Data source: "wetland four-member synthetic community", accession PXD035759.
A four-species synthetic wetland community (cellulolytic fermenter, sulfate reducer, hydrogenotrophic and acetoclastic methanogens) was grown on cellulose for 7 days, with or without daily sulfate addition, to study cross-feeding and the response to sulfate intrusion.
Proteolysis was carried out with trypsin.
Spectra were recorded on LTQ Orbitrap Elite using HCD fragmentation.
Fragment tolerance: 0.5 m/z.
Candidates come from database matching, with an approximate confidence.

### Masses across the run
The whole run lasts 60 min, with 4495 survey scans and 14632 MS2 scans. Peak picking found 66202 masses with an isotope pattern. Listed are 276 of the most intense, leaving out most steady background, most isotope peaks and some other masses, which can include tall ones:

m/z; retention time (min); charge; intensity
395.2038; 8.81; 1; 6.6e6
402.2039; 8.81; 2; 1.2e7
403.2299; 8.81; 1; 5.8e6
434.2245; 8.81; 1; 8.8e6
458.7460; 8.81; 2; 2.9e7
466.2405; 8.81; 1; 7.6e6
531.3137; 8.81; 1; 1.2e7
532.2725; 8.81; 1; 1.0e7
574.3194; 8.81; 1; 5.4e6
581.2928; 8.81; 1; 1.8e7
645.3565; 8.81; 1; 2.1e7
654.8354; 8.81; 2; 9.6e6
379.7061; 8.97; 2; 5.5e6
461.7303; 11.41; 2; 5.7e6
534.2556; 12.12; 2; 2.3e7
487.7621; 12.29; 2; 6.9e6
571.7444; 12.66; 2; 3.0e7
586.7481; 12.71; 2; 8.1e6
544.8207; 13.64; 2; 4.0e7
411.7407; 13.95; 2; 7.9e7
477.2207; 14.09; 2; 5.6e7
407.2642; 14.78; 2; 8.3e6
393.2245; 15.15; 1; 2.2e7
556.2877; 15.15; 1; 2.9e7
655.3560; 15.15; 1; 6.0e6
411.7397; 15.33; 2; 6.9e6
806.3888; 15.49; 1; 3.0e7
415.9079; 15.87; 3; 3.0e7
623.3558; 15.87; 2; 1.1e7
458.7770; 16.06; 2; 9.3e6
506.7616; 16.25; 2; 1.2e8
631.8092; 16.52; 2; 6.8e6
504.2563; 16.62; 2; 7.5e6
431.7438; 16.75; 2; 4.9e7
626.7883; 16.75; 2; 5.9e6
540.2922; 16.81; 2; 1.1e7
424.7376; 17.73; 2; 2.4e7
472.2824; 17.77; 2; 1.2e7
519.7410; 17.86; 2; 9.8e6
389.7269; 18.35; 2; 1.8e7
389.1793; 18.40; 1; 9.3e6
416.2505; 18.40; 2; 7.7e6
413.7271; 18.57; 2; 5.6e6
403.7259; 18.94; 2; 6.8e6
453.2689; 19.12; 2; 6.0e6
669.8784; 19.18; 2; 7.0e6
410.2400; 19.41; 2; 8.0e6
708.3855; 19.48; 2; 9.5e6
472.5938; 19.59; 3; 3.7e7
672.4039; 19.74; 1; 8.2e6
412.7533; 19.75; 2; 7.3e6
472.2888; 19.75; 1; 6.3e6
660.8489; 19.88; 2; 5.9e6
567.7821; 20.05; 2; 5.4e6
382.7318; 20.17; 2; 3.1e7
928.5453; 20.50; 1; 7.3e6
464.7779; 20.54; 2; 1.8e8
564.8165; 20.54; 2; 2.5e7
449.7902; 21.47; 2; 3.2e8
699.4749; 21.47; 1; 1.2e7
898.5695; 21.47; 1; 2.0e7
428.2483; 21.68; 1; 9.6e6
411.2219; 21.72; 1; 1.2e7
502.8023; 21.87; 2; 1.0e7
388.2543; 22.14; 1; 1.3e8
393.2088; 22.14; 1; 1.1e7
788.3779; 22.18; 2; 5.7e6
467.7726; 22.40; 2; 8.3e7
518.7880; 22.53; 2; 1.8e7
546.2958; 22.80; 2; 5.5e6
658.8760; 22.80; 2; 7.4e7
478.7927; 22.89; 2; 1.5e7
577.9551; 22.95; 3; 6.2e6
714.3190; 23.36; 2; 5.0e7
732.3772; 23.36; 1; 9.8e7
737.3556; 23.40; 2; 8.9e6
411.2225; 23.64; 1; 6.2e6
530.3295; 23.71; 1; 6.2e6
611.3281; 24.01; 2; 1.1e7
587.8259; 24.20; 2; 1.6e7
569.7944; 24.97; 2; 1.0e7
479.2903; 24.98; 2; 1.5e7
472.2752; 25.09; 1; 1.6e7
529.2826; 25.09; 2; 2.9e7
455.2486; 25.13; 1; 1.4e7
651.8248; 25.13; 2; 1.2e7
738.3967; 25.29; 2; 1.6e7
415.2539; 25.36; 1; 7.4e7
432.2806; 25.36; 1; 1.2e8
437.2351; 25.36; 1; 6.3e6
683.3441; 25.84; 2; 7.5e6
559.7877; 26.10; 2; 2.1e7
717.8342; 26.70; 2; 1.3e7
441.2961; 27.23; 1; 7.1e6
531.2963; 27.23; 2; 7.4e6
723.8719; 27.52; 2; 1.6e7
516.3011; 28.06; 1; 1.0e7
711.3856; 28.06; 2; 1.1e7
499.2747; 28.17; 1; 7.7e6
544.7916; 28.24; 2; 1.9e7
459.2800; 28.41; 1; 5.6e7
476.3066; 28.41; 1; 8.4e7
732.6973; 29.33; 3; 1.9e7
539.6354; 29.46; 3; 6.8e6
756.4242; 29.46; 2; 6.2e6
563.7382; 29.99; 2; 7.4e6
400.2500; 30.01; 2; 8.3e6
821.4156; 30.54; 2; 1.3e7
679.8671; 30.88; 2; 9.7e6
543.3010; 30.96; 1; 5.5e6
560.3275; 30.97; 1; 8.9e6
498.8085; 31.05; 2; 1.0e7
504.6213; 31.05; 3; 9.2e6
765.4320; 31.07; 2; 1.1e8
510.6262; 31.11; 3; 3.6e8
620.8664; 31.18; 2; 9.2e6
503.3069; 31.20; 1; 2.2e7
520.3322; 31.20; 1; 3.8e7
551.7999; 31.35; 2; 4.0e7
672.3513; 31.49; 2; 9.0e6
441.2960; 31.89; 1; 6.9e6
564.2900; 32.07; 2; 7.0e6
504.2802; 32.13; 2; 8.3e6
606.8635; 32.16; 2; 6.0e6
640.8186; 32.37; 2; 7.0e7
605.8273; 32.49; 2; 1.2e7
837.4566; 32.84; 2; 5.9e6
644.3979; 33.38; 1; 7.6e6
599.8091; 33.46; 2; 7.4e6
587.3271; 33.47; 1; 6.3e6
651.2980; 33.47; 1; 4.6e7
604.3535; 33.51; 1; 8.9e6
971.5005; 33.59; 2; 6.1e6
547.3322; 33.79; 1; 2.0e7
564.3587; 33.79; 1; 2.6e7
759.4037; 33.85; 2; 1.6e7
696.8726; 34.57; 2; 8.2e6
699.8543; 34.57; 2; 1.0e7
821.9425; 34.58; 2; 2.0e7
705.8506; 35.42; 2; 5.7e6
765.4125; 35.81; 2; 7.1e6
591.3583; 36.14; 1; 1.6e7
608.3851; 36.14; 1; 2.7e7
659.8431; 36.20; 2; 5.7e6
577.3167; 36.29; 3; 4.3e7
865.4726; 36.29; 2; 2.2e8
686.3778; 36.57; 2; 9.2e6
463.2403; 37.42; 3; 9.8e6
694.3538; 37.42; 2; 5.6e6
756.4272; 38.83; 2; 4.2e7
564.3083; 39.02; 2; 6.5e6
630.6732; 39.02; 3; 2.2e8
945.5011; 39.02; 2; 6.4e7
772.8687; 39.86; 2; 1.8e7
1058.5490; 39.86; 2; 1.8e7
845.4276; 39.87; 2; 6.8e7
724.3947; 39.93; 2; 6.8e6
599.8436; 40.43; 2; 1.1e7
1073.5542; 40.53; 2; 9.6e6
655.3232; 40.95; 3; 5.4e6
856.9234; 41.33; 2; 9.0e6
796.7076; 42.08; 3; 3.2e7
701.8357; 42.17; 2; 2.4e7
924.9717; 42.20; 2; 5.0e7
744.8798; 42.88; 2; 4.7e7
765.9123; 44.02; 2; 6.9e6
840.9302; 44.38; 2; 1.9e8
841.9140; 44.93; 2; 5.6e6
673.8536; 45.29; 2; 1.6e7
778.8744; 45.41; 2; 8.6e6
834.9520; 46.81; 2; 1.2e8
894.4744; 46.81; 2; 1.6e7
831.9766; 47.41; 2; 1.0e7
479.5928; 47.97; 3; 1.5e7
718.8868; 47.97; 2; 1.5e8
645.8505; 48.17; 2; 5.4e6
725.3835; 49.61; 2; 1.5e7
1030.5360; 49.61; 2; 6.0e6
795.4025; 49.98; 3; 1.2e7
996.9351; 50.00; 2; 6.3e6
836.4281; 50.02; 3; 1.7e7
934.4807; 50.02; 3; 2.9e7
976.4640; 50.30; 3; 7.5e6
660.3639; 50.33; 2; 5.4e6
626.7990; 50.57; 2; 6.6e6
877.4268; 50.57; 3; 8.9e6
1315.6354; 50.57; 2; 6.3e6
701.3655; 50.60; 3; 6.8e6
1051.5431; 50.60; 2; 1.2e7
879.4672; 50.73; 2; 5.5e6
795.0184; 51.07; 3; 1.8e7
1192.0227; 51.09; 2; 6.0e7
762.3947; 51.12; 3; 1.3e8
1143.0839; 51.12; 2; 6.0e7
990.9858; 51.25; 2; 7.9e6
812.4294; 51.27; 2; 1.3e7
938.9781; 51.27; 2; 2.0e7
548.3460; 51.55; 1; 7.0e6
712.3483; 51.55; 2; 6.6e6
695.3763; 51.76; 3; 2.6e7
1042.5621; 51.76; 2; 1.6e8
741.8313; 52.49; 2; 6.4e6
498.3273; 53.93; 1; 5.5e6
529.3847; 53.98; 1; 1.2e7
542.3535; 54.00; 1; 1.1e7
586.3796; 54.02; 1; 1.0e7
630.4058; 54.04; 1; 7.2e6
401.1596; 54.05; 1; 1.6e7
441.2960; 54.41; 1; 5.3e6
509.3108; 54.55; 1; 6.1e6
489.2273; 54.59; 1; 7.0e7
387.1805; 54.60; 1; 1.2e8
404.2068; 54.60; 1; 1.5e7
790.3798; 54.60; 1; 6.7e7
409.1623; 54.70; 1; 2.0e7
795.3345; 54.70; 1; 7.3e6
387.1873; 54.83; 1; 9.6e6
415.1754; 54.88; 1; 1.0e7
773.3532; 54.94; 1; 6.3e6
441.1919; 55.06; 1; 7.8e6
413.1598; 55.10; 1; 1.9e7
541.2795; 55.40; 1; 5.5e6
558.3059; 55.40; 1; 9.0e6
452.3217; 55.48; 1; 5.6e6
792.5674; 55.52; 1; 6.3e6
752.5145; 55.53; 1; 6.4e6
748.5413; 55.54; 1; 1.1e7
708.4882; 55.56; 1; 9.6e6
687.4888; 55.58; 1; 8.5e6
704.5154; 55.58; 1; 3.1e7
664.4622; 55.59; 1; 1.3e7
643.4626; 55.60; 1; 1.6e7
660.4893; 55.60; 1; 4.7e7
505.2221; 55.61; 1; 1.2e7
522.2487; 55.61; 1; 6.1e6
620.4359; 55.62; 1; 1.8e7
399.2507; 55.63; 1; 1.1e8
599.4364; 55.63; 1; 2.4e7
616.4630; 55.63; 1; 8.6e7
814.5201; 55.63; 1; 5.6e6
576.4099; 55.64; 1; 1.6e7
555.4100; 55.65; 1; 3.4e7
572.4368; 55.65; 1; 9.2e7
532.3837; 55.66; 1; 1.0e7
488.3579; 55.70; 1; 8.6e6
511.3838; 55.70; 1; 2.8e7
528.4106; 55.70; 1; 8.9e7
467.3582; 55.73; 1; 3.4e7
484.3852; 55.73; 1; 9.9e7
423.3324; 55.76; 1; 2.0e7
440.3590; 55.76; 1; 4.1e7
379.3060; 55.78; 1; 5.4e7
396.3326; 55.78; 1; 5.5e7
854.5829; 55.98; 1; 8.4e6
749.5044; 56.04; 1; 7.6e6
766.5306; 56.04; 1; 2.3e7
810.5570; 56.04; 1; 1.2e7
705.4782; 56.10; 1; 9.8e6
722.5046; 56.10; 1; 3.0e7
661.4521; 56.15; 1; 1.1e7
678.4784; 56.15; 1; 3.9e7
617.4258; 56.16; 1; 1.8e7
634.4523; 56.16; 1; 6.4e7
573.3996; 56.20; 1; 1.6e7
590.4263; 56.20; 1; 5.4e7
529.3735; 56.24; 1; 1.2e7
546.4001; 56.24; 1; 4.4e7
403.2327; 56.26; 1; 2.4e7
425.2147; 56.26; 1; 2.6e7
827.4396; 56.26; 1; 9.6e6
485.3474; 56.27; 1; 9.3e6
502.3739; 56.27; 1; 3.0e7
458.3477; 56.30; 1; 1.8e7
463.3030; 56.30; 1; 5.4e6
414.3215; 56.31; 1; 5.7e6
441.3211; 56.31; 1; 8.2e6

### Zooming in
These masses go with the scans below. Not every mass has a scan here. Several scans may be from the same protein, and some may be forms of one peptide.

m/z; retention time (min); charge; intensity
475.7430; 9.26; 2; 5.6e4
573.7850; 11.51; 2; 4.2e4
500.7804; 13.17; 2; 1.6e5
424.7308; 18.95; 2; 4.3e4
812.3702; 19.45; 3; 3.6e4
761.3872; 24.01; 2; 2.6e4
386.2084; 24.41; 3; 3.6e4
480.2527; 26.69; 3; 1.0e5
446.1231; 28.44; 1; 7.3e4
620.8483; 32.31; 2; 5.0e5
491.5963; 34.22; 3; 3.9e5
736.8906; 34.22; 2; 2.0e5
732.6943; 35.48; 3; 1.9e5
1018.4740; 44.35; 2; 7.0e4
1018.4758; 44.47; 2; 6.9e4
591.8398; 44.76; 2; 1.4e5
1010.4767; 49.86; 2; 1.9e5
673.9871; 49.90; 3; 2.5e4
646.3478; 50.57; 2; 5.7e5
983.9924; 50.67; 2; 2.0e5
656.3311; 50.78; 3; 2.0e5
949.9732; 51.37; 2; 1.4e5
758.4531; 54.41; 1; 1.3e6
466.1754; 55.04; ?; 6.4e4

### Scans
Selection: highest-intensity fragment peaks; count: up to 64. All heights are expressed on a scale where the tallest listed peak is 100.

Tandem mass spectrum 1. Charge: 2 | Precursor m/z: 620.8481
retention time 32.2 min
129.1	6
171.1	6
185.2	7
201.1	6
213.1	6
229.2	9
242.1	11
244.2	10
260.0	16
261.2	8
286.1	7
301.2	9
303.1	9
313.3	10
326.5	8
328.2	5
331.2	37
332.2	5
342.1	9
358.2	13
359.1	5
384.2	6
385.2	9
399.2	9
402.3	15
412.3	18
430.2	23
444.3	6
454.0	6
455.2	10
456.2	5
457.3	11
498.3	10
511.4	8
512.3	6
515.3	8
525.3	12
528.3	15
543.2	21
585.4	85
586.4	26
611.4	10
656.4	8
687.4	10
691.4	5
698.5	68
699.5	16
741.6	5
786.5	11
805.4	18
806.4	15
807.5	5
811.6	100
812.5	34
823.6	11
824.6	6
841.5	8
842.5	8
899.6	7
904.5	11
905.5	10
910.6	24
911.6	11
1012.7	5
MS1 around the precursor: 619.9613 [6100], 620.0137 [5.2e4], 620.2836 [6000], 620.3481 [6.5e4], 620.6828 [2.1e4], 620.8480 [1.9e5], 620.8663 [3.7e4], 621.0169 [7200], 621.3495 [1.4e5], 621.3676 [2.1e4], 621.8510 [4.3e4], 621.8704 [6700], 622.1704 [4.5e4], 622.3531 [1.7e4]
Sequences that fit:
1. GSDAVLLGAVGGPK - firm
Ion assignments: 811.6 = y9 | 585.4 = y7 | 698.5 = y8 | 331.2 = b4 | 812.5 = y9 isotope | 586.4 = y7 isotope | 910.6 = y10 | 430.2 = b5 | 543.2 = b6 | 412.3 = b5-H2O | 699.5 = y8 isotope | 260.0 = b3 | 528.3 = y6 | 402.3 = a5 | 358.2 = y4 | 525.3 = b6-H2O | 457.3 = y5 | 242.1 = b3-H2O | 911.6 = y10 isotope | 244.2 = y2 | 301.2 = y3 | 303.1 = a4 | 511.4 = y6-NH3 | 515.3 = a6 | 656.4 = b7 | 129.1 = y1-H2O

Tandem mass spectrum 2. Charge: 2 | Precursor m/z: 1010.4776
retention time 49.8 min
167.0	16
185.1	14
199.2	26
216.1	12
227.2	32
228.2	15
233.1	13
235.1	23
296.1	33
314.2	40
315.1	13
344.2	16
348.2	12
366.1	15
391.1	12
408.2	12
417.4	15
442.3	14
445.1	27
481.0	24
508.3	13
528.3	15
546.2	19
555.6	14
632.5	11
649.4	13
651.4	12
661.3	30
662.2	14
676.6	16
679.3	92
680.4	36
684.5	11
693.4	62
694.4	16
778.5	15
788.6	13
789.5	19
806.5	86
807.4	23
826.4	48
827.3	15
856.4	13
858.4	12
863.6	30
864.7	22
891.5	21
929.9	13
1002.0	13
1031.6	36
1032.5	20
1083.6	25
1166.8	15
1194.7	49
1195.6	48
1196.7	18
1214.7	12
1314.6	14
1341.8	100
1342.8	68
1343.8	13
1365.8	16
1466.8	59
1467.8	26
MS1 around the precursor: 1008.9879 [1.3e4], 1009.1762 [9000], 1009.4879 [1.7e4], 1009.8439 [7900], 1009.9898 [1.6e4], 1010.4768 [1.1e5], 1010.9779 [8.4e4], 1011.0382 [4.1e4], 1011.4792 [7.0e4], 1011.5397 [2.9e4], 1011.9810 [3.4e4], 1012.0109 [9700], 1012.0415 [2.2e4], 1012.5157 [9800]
Sequences that fit:
1. HGITVNAIGPAYFPSEMTD - firm
Ion assignments: 1341.8 = b13 | 679.3 = y6 | 806.5 = b8 | 1342.8 = b13 isotope | 693.4 = b7 | 1194.7 = b12 | 826.4 = y7 | 1031.6 = b11 | 680.4 = y6 isotope | 661.3 = y6-H2O | 863.6 = b9 | 481.0 = b10++ | 807.4 = b8 isotope | 235.1 = y2 | 1032.5 = b11 isotope | 789.5 = b8-NH3 | 167.0 = a2 | 694.4 = b7 isotope | 827.3 = y7 isotope | 366.1 = y3 | 778.5 = a8 | 662.2 = y6-H2O isotope | 788.6 = b8-H2O | 508.3 = b5 | 348.2 = y3-H2O | 1214.7 = y11

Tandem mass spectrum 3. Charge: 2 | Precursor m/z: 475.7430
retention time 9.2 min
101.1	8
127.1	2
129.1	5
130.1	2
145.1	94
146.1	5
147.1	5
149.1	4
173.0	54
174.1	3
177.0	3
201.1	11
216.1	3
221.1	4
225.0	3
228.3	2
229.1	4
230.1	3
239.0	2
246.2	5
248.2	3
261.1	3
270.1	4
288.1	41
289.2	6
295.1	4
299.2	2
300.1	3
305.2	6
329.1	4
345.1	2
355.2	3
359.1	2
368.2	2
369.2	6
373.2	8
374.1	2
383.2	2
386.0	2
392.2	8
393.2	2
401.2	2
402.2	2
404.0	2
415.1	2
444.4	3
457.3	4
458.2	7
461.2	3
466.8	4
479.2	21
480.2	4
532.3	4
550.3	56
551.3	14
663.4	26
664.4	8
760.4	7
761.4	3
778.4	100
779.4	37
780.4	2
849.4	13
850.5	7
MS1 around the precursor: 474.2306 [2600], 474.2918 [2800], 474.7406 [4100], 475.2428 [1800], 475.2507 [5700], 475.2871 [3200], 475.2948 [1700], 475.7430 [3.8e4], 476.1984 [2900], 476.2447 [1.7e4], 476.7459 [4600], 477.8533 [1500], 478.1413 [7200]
Sequences that fit:
1. TADIASSGTK - firm
Ion assignments: 778.4 = y8 | 145.1 = a2 | 550.3 = y6 | 173.0 = b2 | 288.1 = b3 | 779.4 = y8 isotope | 663.4 = y7 | 479.2 = y5 | 551.3 = y6 isotope | 849.4 = y9 | 392.2 = y4 | 373.2 = a4 | 664.4 = y7 isotope | 850.5 = y9 isotope | 760.4 = y8-H2O | 305.2 = y3 | 129.1 = y1-H2O | 147.1 = y1 | 270.1 = b3-H2O | 480.2 = y5 isotope | 532.3 = y6-H2O | 248.2 = y2 | 461.2 = y5-H2O | 401.2 = b4 | 393.2 = y4 isotope | 383.2 = b4-H2O

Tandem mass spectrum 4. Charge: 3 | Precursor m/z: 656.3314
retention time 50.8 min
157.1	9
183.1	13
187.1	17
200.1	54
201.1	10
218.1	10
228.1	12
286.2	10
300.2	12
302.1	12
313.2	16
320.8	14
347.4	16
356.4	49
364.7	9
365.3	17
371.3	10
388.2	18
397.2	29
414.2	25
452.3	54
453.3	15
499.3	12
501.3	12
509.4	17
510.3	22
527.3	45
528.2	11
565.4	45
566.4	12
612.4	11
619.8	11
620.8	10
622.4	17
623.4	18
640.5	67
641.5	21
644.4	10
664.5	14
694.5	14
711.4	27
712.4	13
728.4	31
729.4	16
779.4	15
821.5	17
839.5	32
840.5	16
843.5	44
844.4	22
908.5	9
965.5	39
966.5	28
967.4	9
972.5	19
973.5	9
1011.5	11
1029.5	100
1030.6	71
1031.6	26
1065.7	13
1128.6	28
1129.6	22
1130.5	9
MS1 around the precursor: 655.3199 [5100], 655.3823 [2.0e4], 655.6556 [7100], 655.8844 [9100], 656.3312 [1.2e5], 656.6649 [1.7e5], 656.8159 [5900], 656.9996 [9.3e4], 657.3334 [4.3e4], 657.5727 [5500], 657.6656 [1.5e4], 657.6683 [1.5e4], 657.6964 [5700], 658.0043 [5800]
Sequences that fit:
1. QVDAILAQVGEDYISM(ox)AK - firm
Ion assignments: 1029.5 = y9 | 1030.6 = y9 isotope | 640.5 = b6 | 452.3 = y4 | 200.1 = a2 or y2-H2O | 356.4 = b7++ | 565.4 = y5 | 527.3 = b5 | 843.5 = y7 | 839.5 = b8 | 728.4 = y6 | 397.2 = b4-NH3 | 1128.6 = y10 | 711.4 = b7 | 414.2 = b4 | 510.3 = b5-NH3 | 844.4 = y7 isotope | 1129.6 = y10 isotope | 641.5 = b6 isotope | 972.5 = y8 | 623.4 = b6-NH3 | 365.3 = y3 | 622.4 = b6-H2O | 509.4 = b5-H2O | 729.4 = y6 isotope | 840.5 = b8 isotope | 453.3 = y4 isotope | 694.5 = b7-NH3 | 664.5 = y12++ | 712.4 = b7 isotope | 228.1 = b2 | 566.4 = y5 isotope | 528.2 = b5 isotope | 612.4 = a6 | 218.1 = y2 | 973.5 = y8 isotope

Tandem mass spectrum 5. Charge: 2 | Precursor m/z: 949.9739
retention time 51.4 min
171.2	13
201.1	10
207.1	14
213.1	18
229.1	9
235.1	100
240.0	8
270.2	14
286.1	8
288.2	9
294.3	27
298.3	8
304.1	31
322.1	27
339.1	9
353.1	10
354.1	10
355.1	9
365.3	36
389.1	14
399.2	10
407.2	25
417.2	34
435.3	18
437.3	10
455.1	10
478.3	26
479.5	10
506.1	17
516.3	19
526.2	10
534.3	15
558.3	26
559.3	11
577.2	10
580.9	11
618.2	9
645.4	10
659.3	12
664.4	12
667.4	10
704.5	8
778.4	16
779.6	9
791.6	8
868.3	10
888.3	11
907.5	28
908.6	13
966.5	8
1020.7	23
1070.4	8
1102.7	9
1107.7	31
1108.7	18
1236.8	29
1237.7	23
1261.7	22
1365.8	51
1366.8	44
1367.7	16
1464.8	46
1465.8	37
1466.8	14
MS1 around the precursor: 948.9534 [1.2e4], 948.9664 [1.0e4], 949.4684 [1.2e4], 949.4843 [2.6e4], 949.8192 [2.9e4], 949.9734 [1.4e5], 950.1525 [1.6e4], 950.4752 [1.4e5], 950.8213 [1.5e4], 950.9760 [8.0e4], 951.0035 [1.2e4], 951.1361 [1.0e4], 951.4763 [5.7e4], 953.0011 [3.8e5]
Sequences that fit:
1. M(ox)SSIVEESIENSVLAFK - firm
Ion assignments: 235.1 = b2 | 1365.8 = y12 | 1464.8 = y13 | 1366.8 = y12 isotope | 1465.8 = y13 isotope | 365.3 = y3 | 417.2 = b4-H2O | 1107.7 = y10 | 304.1 = b3-H2O | 1236.8 = y11 | 907.5 = y8 | 294.3 = y2 | 322.1 = b3 | 478.3 = y4 | 407.2 = a4 | 1237.7 = y11 isotope | 1020.7 = y9 | 516.3 = b5-H2O | 435.3 = b4 | 1108.7 = y10 isotope | 778.4 = y7 | 534.3 = b5 | 207.1 = a2 | 908.6 = y8 isotope | 664.4 = y6 | 645.4 = b6-H2O | 479.5 = y4 isotope | 779.6 = y7 isotope

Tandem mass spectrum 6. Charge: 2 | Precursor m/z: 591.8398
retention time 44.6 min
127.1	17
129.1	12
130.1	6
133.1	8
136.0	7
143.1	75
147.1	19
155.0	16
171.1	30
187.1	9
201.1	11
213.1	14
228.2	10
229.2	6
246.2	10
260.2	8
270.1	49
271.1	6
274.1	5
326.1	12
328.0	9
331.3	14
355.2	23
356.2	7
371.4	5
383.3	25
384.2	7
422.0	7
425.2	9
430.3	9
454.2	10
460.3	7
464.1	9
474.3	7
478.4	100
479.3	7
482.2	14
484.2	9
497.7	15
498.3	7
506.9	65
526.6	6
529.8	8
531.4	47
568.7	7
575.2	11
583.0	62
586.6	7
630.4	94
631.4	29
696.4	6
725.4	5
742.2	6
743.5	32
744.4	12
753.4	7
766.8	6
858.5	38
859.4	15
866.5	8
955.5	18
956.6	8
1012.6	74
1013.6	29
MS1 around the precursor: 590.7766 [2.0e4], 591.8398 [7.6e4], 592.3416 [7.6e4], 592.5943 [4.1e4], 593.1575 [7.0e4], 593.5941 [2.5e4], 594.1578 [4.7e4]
Sequences that fit:
1. GIGPDIVAEALK - firm
Ion assignments: 478.4 = y9++ | 630.4 = y6 | 143.1 = a2 | 1012.6 = y10 | 506.9 = y10++ | 583.0 = parent-H2O++ | 531.4 = y5 | 858.5 = y8 | 743.5 = y7 | 171.1 = b2 | 1013.6 = y10 isotope | 631.4 = y6 isotope | 147.1 = y1 | 955.5 = y9 | 859.4 = y8 isotope | 331.3 = y3 | 129.1 = y1-H2O | 744.4 = y7 isotope | 228.2 = b3 | 260.2 = y2 | 956.6 = y9 isotope | 460.3 = y4

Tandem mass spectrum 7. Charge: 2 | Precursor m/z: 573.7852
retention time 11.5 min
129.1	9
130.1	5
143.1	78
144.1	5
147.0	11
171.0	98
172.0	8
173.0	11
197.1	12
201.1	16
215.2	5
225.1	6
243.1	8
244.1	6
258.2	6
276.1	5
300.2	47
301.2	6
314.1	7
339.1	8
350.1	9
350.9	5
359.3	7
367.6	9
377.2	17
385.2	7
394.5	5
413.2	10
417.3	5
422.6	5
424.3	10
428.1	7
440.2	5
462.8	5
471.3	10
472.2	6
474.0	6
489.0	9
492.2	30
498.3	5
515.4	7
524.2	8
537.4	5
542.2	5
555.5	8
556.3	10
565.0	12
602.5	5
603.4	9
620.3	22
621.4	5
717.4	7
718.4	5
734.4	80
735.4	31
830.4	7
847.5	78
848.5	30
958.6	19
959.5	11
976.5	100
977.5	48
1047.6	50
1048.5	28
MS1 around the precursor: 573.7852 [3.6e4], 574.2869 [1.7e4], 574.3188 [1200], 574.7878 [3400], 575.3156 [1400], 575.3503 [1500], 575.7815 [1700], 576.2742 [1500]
Sequences that fit:
1. VAELNQDTQ(deam)K - firm
Ion assignments: 976.5 = y8 | 171.0 = b2 | 734.4 = y6 | 143.1 = a2 | 847.5 = y7 | 1047.6 = y9 | 977.5 = y8 isotope | 300.2 = b3 | 735.4 = y6 isotope | 492.2 = y4 | 848.5 = y7 isotope | 1048.5 = y9 isotope | 620.3 = y5 | 958.6 = y8-H2O | 377.2 = y3 | 565.0 = parent-H2O++ | 959.5 = y8-H2O isotope | 147.0 = y1 | 413.2 = b4 | 424.3 = y7++ | 129.1 = y1-H2O | 603.4 = y5-NH3 | 489.0 = y8++ | 367.6 = y6++ | 385.2 = a4 | 830.4 = y7-NH3 | 717.4 = y6-NH3 | 258.2 = y2-H2O | 276.1 = y2 | 621.4 = y5 isotope

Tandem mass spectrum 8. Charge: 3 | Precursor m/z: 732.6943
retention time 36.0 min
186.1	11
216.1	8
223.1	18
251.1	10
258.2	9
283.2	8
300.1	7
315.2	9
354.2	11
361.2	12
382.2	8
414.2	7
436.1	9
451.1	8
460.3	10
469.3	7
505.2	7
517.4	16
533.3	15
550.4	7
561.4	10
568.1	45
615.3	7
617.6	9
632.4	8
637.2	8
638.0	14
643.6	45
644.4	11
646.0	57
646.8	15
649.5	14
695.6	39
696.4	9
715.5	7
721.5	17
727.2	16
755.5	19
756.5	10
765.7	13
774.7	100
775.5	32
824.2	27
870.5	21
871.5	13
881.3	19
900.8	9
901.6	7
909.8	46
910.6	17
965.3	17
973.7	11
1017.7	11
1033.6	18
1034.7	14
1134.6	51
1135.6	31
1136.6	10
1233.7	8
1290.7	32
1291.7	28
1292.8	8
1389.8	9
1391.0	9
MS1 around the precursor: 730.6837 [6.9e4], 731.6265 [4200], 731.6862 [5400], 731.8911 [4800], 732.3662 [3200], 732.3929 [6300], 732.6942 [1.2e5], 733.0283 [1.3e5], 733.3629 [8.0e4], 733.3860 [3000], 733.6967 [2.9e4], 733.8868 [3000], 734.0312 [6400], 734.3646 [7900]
Sequences that fit: unknown

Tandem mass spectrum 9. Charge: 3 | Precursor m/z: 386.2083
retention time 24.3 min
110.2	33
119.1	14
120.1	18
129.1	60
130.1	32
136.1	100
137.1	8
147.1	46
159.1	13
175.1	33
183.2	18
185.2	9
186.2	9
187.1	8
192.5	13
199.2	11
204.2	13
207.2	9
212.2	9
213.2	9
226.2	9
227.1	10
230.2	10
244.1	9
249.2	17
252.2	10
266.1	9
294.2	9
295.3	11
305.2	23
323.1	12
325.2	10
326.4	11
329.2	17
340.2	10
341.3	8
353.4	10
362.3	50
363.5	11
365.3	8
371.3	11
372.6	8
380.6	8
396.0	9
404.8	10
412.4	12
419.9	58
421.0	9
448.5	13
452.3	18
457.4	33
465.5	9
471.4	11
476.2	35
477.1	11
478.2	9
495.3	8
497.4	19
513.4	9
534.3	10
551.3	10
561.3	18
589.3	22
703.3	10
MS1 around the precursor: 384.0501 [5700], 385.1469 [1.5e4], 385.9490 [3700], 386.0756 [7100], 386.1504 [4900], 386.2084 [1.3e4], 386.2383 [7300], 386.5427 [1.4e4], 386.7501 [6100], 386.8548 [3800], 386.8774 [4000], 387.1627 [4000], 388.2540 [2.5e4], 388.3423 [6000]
Sequences that fit:
1. KDPLNHFTGK - firm
Ion assignments: 129.1 = y1-H2O | 147.1 = y1 | 457.4 = y8++ | 110.2 = imm(H) | 305.2 = y3 | 589.3 = y5 | 120.1 = imm(F) | 452.3 = y4 | 204.2 = y2 | 295.3 = y5++ | 227.1 = b2-NH3 or y4++ | 703.3 = y6 | 353.4 = b6++ | 226.2 = b2-H2O | 244.1 = b2

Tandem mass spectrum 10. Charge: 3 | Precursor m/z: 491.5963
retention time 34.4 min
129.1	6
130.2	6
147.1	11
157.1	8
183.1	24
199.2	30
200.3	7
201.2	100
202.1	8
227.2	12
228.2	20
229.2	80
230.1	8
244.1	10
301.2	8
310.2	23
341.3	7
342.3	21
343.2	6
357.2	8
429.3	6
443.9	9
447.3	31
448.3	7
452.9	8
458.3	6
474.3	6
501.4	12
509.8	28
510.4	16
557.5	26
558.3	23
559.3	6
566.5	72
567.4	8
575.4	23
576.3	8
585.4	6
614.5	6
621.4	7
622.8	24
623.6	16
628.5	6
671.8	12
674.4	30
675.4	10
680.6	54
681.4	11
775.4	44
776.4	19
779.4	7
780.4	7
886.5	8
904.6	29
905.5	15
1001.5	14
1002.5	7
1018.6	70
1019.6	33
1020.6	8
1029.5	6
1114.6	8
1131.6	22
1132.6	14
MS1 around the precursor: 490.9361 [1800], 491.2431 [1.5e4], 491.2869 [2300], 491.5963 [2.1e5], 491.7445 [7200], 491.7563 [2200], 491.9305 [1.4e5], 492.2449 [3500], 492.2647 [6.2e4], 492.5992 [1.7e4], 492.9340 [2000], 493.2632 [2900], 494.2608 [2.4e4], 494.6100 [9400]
Sequences that fit:
1. IDILNETVQHYK - firm
Ion assignments: 201.2 = a2 | 229.2 = b2 | 566.5 = y9++ | 1018.6 = y8 | 680.6 = y11++ | 775.4 = y6 | 1019.6 = y8 isotope | 447.3 = y3 | 674.4 = y5 | 904.6 = y7 | 509.8 = y8++ | 557.5 = y9-H2O++ | 622.8 = y10++ | 575.4 = y4 | 310.2 = y2 | 1131.6 = y9 | 342.3 = b3 | 228.2 = b4++ | 776.4 = y6 isotope | 905.5 = y7 isotope | 1132.6 = y9 isotope | 1001.5 = y8-NH3 | 147.1 = y1 | 675.4 = y5 isotope | 443.9 = y7-H2O++ | 886.5 = y7-H2O | 1114.6 = y9-NH3 | 576.3 = y4 isotope | 452.9 = y7++ | 448.3 = y3 isotope | 1002.5 = y8-NH3 isotope | 130.2 = y1-NH3 | 429.3 = y3-H2O | 129.1 = y1-H2O

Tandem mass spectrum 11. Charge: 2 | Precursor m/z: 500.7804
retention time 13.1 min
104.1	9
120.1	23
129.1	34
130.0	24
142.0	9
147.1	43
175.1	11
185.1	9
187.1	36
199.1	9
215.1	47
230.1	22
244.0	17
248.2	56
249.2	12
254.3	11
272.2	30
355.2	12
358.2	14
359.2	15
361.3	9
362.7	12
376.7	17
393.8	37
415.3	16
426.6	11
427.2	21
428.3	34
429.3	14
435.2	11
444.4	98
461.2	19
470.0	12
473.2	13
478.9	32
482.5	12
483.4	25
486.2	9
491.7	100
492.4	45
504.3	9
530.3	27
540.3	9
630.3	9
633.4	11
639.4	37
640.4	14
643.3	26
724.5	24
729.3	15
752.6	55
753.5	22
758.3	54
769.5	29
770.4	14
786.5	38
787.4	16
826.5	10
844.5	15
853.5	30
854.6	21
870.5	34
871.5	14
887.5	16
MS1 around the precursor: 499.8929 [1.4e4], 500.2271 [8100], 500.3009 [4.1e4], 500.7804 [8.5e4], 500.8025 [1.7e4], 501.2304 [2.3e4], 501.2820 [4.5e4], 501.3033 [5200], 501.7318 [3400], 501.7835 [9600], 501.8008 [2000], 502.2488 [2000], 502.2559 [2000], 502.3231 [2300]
Sequences that fit:
1. ITGTAERPR - firm
Ion assignments: 491.7 = parent-H2O++ | 444.4 = y8++ | 215.1 = b2 | 786.5 = y7 | 393.8 = y7++ | 187.1 = a2 | 428.3 = y3 | 272.2 = b3 or y2 | 787.4 = y7 isotope | 887.5 = y8 | 729.3 = b7 or y6 | 355.2 = b4-H2O | 175.1 = y1 | 826.5 = b8 | 540.3 = y4-NH3

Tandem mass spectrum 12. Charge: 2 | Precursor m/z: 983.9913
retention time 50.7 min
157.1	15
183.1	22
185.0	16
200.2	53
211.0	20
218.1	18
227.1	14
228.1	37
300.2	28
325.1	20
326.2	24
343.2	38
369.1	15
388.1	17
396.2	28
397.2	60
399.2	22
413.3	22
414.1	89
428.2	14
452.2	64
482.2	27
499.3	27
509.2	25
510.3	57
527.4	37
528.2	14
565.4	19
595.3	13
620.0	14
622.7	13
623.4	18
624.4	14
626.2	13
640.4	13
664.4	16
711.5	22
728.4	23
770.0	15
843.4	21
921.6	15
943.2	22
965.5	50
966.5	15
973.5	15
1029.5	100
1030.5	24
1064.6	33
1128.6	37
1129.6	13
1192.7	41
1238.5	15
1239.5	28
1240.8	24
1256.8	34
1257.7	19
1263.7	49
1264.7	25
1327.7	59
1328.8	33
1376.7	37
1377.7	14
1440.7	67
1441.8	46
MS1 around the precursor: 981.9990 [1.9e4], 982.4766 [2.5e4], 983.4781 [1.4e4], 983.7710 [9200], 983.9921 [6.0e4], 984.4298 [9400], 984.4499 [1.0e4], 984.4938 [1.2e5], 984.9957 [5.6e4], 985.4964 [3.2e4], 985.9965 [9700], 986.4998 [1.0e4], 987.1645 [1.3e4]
Same neutral mass as scan 4, at another charge and at about the same time. Shared peaks include that scan's y2, y4, y5, y6, y7, y9, y10 and y12++.
Sequences that fit:
1. QVDAILAQVGEDYISM(ox)AK - firm
Ion assignments: 1029.5 = y9 | 414.1 = b4 | 1440.7 = y13 | 452.2 = y4 | 397.2 = b4-NH3 | 1327.7 = y12 | 510.3 = b5-NH3 | 200.2 = a2 | 1441.8 = y13 isotope | 343.2 = b3 | 1128.6 = y10 | 527.4 = b5 | 228.1 = b2 | 1328.8 = y12 isotope | 396.2 = b4-H2O | 1239.5 = b12 or y11-NH3 | 499.3 = a5 | 509.2 = b5-H2O | 1030.5 = y9 isotope | 326.2 = b3-NH3 | 728.4 = y6 | 711.5 = b7 | 843.4 = y7 | 325.1 = b3-H2O | 211.0 = b2-NH3 | 565.4 = y5 | 218.1 = y2 | 623.4 = b6-NH3 | 664.4 = y12++ | 921.6 = b9-NH3 | 528.2 = b5 isotope | 640.4 = b6 | 1129.6 = y10 isotope

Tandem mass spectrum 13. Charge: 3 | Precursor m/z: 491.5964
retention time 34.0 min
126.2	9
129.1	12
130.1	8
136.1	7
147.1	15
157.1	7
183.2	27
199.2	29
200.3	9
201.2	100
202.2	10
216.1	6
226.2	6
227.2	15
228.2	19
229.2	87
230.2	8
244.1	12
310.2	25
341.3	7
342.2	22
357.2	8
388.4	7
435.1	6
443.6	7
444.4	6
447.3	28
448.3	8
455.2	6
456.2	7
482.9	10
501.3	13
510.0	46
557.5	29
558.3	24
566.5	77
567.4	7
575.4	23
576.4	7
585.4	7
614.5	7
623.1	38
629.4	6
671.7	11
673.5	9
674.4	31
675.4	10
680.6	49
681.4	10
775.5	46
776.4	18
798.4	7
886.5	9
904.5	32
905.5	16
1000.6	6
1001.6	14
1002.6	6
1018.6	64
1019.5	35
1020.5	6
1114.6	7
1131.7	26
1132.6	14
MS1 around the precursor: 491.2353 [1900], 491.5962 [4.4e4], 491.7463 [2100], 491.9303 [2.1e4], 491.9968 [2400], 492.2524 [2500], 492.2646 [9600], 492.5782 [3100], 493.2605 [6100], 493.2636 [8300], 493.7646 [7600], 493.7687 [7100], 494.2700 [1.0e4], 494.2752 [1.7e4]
The same precursor as scan 10 and at about the same time. Recurring here: scan 10's y6, y7, y8, y8++, y9, y9++, y10++ and y11++.
Sequences that fit:
1. IDILNETVQHYK - firm
Ion assignments: 201.2 = a2 | 229.2 = b2 | 566.5 = y9++ | 1018.6 = y8 | 680.6 = y11++ | 510.0 = y8++ | 775.5 = y6 | 623.1 = y10++ | 1019.5 = y8 isotope | 904.5 = y7 | 674.4 = y5 | 557.5 = y9-H2O++ | 447.3 = y3 | 1131.7 = y9 | 310.2 = y2 | 575.4 = y4 | 342.2 = b3 | 228.2 = b4++ | 776.4 = y6 isotope | 905.5 = y7 isotope | 147.1 = y1 | 1001.6 = y8-NH3 | 1132.6 = y9 isotope | 129.1 = y1-H2O | 675.4 = y5 isotope | 886.5 = y7-H2O | 448.3 = y3 isotope | 576.4 = y4 isotope | 136.1 = imm(Y) | 388.4 = y6++ | 1114.6 = y9-NH3 | 455.2 = b4 | 1000.6 = y8-H2O | 1002.6 = y8-NH3 isotope

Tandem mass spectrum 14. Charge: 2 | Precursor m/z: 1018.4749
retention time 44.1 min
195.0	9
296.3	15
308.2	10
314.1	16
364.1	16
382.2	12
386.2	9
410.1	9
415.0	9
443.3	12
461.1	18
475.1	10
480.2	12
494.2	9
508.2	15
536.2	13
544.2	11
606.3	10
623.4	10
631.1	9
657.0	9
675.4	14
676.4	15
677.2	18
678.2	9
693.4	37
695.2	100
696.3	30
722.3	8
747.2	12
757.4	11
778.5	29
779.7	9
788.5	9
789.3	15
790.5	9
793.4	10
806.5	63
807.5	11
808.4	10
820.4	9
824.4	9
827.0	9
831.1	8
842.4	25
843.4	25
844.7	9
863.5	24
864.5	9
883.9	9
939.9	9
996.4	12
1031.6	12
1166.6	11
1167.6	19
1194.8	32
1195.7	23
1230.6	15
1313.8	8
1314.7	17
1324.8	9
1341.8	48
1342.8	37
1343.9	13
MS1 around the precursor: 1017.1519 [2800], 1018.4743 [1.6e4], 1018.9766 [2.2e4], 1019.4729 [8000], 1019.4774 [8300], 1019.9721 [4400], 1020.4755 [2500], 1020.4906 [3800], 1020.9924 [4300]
Relative to scan 2, this peptide measures about 15.99 Da heavier. Recurring here: that scan's b5, b7, b8, b9, b11, b12 and b13. Shifted by that mass: that scan's y3 to 382.2, y6 to 695.2, y7 to 842.4, y11 to 1230.6.
Sequences that fit:
1. HGITVNAIGPAYFPSEM(ox)TD - firm
Ion assignments: 695.2 = y6 | 806.5 = b8 | 1341.8 = b13 | 1342.8 = b13 isotope | 693.4 = b7 | 1194.8 = b12 | 696.3 = y6 isotope | 778.5 = a8 | 842.4 = y7 | 863.5 = b9 | 1195.7 = b12 isotope | 677.2 = y6-H2O | 364.1 = y3-H2O | 676.4 = b7-NH3 | 508.2 = b5 | 1230.6 = y11 | 675.4 = b7-H2O | 382.2 = y3 | 1031.6 = b11 | 807.5 = b8 isotope | 308.2 = b3 | 1324.8 = b13-NH3 | 864.5 = b9 isotope | 824.4 = y7-H2O | 678.2 = y6-H2O isotope | 195.0 = b2 | 788.5 = b8-H2O | 1313.8 = a13

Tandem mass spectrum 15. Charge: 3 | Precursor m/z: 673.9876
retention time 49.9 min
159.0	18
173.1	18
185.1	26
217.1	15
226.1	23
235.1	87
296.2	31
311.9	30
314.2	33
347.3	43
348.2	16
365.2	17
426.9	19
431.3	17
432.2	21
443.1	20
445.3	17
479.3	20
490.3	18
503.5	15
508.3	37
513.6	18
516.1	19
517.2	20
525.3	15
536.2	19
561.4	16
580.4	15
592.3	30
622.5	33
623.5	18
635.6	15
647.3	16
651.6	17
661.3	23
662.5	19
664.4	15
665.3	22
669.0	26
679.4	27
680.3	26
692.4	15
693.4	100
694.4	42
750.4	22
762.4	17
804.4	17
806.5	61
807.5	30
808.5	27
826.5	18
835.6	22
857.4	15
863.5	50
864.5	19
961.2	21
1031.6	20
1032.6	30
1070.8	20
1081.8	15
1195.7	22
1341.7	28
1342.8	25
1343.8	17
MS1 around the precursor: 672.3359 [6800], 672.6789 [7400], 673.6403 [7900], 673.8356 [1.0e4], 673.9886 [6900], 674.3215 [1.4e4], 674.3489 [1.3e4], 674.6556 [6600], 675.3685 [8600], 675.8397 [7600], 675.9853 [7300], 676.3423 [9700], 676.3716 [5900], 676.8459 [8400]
The same neutral mass as scan 2, in a different charge state and at about the same time. Recurring here: that scan's b7, b8, b9, b11, b13, y2, y6 and y7.
Sequences that fit:
1. HGITVNAIGPAYFPSEMTD - firm
Ion assignments: 693.4 = b7 | 235.1 = y2 | 806.5 = b8 | 863.5 = b9 | 347.3 = b7++ | 694.4 = b7 isotope | 508.3 = b5 | 622.5 = b6 | 311.9 = b6++ | 807.5 = b8 isotope | 1341.7 = b13 | 679.4 = y6 | 1342.8 = b13 isotope | 661.3 = y6-H2O | 432.2 = b9++ | 1031.6 = b11 | 864.5 = b9 isotope | 490.3 = b5-H2O | 826.5 = y7 | 217.1 = y2-H2O

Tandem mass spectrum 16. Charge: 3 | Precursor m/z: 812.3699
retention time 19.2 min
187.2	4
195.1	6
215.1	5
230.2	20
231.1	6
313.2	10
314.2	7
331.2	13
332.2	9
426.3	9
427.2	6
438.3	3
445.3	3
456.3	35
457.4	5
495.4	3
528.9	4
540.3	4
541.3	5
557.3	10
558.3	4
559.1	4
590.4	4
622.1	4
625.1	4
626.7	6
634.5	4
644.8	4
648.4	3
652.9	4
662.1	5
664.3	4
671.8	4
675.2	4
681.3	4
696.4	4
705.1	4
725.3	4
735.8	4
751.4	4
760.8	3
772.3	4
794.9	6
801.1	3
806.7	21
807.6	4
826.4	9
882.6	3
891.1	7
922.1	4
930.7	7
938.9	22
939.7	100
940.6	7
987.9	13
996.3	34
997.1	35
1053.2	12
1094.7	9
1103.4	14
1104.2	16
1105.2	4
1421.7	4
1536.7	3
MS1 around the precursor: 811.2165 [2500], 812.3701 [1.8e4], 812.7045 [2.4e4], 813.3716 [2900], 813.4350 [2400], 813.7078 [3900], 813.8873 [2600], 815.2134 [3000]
Sequences that fit:
1. TQTINPEN(deam)QNDEGHEAVTPPDK - tentative
2. TQTINPENQN(deam)DEGHEAVTPPDK - speculative
3. TQTINPENQ(deam)NDEGHEAVTPPDK - speculative
Ion assignments, assuming the first: 939.7 = y17++ | 456.3 = y4 | 996.3 = y18++ | 806.7 = parent-H2O+++ | 230.2 = b2 | 1103.4 = y20++ | 987.9 = y18-NH3++ or y18-H2O++ | 331.2 = b3 | 1053.2 = y19++ | 313.2 = b3-H2O | 557.3 = y5 | 1094.7 = y20-H2O++ | 426.3 = b4-H2O | 826.4 = y15++ | 457.4 = y4 isotope | 541.3 = b5-NH3 | 590.4 = y11++ | 705.1 = y13++ | 1536.7 = y14 | 438.3 = y4-H2O

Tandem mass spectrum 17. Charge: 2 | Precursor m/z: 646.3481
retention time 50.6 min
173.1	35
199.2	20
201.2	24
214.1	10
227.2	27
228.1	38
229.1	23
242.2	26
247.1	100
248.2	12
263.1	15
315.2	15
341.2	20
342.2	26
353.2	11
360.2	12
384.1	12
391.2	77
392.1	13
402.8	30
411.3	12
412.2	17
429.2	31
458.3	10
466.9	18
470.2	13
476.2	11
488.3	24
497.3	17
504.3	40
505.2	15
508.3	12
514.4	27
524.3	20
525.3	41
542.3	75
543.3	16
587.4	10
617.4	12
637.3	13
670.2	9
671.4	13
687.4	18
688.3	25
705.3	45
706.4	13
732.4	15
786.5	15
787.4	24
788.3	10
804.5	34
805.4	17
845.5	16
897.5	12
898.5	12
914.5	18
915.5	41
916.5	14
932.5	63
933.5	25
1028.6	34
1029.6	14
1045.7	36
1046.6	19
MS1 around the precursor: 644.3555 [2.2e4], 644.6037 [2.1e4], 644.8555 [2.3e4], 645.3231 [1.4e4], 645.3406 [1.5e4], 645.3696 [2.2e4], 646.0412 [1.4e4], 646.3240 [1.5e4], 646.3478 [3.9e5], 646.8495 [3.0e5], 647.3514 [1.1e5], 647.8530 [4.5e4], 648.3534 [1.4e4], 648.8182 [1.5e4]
Sequences that fit:
1. SLNNIYVQIID - firm
Ion assignments: 247.1 = y2 | 542.3 = b5 | 932.5 = b8 | 705.3 = b6 | 915.5 = b8-NH3 | 525.3 = b5-NH3 | 1045.7 = b9 | 173.1 = a2 | 804.5 = b7 | 429.2 = b4 | 514.4 = a5 | 342.2 = y3-H2O | 688.3 = b6-NH3 | 933.5 = b8 isotope | 488.3 = y4 | 201.2 = b2 | 787.4 = b7-NH3 | 524.3 = b5-H2O | 1046.6 = b9 isotope | 687.4 = b6-H2O | 914.5 = b8-H2O | 412.2 = b4-NH3 | 805.4 = b7 isotope | 543.3 = b5 isotope | 845.5 = y7-H2O | 732.4 = y6-H2O | 786.5 = b7-H2O | 315.2 = b3 | 916.5 = b8-NH3 isotope | 706.4 = b6 isotope | 637.3 = parent-H2O++ | 411.3 = b4-H2O | 360.2 = y3 | 788.3 = b7-NH3 isotope | 587.4 = y5

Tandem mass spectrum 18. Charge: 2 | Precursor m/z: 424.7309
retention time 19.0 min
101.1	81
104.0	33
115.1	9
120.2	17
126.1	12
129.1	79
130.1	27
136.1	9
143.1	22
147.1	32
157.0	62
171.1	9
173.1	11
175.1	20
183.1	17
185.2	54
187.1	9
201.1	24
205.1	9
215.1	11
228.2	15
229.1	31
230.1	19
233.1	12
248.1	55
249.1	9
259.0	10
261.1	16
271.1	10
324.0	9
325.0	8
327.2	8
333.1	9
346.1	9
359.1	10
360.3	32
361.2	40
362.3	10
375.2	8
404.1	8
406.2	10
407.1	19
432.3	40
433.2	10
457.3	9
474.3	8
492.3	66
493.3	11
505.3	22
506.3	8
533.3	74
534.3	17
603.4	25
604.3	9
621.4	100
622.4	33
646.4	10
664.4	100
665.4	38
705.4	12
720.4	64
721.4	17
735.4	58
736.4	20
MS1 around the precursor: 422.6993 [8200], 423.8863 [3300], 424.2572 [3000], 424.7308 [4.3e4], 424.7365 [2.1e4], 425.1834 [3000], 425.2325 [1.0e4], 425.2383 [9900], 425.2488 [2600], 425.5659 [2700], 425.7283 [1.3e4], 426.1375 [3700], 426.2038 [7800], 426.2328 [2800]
Sequences that fit:
1. GAVEMLTK - firm
Ion assignments: 621.4 = y5 | 101.1 = a2 | 129.1 = b2 or y1-H2O | 492.3 = y4 | 720.4 = y6 | 248.1 = y2 | 361.2 = y3 | 104.0 = imm(M) | 622.4 = y5 isotope | 147.1 = y1 | 603.4 = y5-H2O | 721.4 = y6 isotope | 228.2 = b3 | 493.3 = y4 isotope | 362.3 = y3 isotope | 474.3 = y4-H2O

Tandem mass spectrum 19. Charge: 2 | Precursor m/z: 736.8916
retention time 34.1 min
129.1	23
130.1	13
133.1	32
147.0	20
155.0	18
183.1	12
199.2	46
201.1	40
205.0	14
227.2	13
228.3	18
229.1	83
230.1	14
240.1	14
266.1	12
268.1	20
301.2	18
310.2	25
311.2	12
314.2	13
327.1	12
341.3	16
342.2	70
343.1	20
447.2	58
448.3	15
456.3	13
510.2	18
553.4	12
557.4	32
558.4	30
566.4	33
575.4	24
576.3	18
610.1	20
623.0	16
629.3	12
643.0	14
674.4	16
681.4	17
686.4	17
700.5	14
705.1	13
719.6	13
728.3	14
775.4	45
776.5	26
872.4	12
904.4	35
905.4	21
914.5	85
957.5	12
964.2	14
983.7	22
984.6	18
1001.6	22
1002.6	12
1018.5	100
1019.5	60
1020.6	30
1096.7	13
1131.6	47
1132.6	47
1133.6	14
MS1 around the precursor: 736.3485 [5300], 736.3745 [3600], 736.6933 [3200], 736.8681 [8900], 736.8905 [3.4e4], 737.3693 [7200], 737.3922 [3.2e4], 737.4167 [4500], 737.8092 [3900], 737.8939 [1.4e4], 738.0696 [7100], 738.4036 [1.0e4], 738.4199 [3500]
Same neutral mass as scan 13, at another charge and at about the same time. The peaks in common include scan 13's y4, y5, y6, y7, y8, y9, y9++ and y10++.
Sequences that fit:
1. IDILNETVQHYK - firm
Ion assignments: 1018.5 = y8 | 229.1 = b2 | 342.2 = b3 | 1019.5 = y8 isotope | 447.2 = y3 | 1131.6 = y9 | 775.4 = y6 | 201.1 = a2 | 904.4 = y7 | 566.4 = y9++ | 557.4 = y9-H2O++ or y4-H2O | 776.5 = y6 isotope | 310.2 = y2 | 575.4 = y4 | 129.1 = y1-H2O | 905.4 = y7 isotope | 147.0 = y1 | 681.4 = b6-NH3 | 674.4 = y5 | 623.0 = y10++ | 448.3 = y3 isotope | 314.2 = a3

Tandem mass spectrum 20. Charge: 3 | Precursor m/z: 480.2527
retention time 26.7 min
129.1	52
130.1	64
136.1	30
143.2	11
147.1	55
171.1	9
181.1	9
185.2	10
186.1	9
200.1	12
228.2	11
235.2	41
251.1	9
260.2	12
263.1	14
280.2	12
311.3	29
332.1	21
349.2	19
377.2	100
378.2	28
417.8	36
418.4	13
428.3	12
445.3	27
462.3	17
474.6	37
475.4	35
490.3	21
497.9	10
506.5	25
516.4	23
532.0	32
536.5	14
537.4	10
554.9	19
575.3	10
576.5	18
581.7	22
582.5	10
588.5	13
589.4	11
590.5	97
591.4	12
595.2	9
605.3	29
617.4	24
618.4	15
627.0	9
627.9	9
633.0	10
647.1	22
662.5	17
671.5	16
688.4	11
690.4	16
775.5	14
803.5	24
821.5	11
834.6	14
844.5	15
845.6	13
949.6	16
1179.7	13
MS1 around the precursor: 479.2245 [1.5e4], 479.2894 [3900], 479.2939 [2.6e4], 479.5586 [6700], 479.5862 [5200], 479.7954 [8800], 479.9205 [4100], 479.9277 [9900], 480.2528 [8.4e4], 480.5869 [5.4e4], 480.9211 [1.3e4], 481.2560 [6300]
Sequences that fit: no confident match

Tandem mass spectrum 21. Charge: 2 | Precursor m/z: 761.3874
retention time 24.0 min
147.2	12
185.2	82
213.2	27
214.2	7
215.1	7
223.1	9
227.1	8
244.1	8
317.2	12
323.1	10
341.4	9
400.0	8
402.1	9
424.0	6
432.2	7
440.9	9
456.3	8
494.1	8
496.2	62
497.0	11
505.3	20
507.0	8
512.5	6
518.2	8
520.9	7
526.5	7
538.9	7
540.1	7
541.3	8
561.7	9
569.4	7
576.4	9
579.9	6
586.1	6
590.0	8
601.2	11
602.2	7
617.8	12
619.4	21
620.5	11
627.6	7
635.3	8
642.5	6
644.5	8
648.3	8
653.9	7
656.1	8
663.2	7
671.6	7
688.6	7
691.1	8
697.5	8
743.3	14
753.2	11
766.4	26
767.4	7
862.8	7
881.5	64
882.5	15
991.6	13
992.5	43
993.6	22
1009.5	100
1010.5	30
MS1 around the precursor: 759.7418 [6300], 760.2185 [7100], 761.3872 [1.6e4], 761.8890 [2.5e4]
Sequences that fit: unassigned

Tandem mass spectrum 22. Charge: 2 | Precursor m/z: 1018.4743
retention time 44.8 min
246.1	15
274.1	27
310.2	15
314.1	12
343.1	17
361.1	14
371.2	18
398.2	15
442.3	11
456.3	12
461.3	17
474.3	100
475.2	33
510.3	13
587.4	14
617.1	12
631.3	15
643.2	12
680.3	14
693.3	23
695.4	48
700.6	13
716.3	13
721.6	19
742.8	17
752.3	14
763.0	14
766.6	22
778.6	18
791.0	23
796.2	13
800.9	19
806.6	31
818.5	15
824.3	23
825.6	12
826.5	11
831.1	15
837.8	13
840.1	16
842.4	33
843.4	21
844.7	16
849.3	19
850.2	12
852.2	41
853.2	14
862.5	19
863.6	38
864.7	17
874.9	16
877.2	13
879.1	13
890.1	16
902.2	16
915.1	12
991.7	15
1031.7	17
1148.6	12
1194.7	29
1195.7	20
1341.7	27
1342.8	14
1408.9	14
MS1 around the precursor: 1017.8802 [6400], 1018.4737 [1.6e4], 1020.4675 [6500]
The same precursor as scan 14. Recurring here: that scan's b8, b9, b11, b12, b13, y6 and y7.
Sequences that fit:
1. HGITVNAIGPAYFPSEM(ox)TD - tentative
Ion assignments: 695.4 = y6 | 863.6 = b9 | 842.4 = y7 | 806.6 = b8 | 1194.7 = b12 | 1341.7 = b13 | 843.4 = y7 isotope | 1195.7 = b12 isotope | 778.6 = a8 | 1031.7 = b11 | 864.7 = b9 isotope | 1342.8 = b13 isotope

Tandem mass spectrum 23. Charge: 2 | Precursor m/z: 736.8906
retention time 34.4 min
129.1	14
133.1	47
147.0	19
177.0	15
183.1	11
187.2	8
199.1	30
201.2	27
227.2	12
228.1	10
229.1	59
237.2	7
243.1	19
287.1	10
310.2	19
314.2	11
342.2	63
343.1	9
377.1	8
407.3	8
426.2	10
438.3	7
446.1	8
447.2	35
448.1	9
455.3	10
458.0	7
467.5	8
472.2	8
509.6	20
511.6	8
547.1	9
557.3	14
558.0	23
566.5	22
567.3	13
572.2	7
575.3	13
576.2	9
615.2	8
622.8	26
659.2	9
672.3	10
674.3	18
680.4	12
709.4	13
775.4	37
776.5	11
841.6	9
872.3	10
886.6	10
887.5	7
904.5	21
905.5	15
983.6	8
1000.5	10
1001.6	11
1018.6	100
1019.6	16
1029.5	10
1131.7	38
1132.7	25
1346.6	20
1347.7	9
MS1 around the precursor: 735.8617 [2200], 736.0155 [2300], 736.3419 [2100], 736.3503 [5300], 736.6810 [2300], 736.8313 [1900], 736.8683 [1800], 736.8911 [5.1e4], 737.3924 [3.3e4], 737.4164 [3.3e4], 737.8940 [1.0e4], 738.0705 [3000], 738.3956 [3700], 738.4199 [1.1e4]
Same neutral mass as scan 10, in a different charge state and at about the same time. Shared peaks include scan 10's y4, y5, y6, y7, y8, y9, y9++ and y10++.
Sequences that fit:
1. IDILNETVQHYK - firm
Ion assignments: 1018.6 = y8 | 342.2 = b3 | 229.1 = b2 | 1131.7 = y9 | 775.4 = y6 | 447.2 = y3 | 201.2 = a2 | 622.8 = y10++ | 1132.7 = y9 isotope | 566.5 = y9++ | 904.5 = y7 | 147.0 = y1 | 310.2 = y2 | 674.3 = y5 | 1019.6 = y8 isotope | 905.5 = y7 isotope | 557.3 = y4-H2O | 129.1 = y1-H2O | 575.3 = y4 | 680.4 = y11++ or b6-H2O | 314.2 = a3 | 776.5 = y6 isotope | 455.3 = b4 | 1000.5 = y8-H2O | 448.1 = y3 isotope | 438.3 = b4-NH3

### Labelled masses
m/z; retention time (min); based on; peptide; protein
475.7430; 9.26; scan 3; TADIASSGTK; leuB
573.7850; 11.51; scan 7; VAELNQDTQ(deam)K; Platelet-activating factor acetylhydrolase plasma/intracellular isoform II (B8I4R5)
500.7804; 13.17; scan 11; ITGTAERPR; rplR
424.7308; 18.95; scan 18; GAVEMLTK; Short-chain dehydrogenase/reductase SDR (B8I6V4)
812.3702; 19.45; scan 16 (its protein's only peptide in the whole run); TQTINPEN(deam)QNDEGHEAVTPPDK (site uncertain); Uncharacterized protein (B8I7S0) (rests on one peptide)
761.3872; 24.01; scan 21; not assigned; -
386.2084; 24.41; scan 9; KDPLNHFTGK; Platelet-activating factor acetylhydrolase plasma/intracellular isoform II (B8I4R5)
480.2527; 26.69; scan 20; not assigned; -
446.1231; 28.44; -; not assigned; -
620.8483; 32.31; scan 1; GSDAVLLGAVGGPK; leuB
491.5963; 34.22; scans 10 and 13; IDILNETVQHYK; DivIVA family protein (B8I1U6)
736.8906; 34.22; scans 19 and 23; IDILNETVQHYK; DivIVA family protein (B8I1U6)
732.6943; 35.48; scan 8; not assigned; -
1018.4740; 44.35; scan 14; HGITVNAIGPAYFPSEM(ox)TD; Short-chain dehydrogenase/reductase SDR (B8I6V4)
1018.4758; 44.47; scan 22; HGITVNAIGPAYFPSEM(ox)TD (uncertain); Short-chain dehydrogenase/reductase SDR (B8I6V4), if the peptide is right
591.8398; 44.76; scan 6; GIGPDIVAEALK; leuB
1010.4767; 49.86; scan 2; HGITVNAIGPAYFPSEMTD; Short-chain dehydrogenase/reductase SDR (B8I6V4)
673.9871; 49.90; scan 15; HGITVNAIGPAYFPSEMTD; Short-chain dehydrogenase/reductase SDR (B8I6V4)
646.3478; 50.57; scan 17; SLNNIYVQIID; rplR
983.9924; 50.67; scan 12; QVDAILAQVGEDYISM(ox)AK; DivIVA family protein (B8I1U6)
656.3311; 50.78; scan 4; QVDAILAQVGEDYISM(ox)AK; DivIVA family protein (B8I1U6)
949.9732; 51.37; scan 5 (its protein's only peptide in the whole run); M(ox)SSIVEESIENSVLAFK; Phosphate-specific transport system accessory protein PhoU (B8I417) (rests on one peptide)
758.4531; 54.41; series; likely a PEG-type polymer or detergent, one of a series with steps of C2H4O; -
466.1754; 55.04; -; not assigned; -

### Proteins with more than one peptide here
- Scans 1, 3 and 6: 3 peptides of 3-isopropylmalate dehydrogenase (leuB, B8I4G2). These scans cover residues 12-23, 65-78 and 332-341 of its 356 residues.
- Scans 2, 14, 15 and 18: 2 peptides of Short-chain dehydrogenase/reductase SDR (Ccel_2618, B8I6V4). These scans cover residues 165-172 and 181-199 of its 255 residues. Scan 22 may belong here too.
- Scans 4, 10, 12, 13, 19 and 23: 2 peptides of DivIVA family protein (Ccel_3443, B8I1U6). These scans cover residues 25-42 and 51-62 of its 154 residues.
- Scans 7 and 9: 2 peptides of Platelet-activating factor acetylhydrolase plasma/intracellular isoform II (Ccel_2227, B8I4R5). These scans cover residues 255-264 and 298-307 of its 488 residues.
- Scans 11 and 17: 2 peptides of Large ribosomal subunit protein uL18 (rplR, B8I7Z5). These scans cover residues 22-30 and 36-46 of its 122 residues.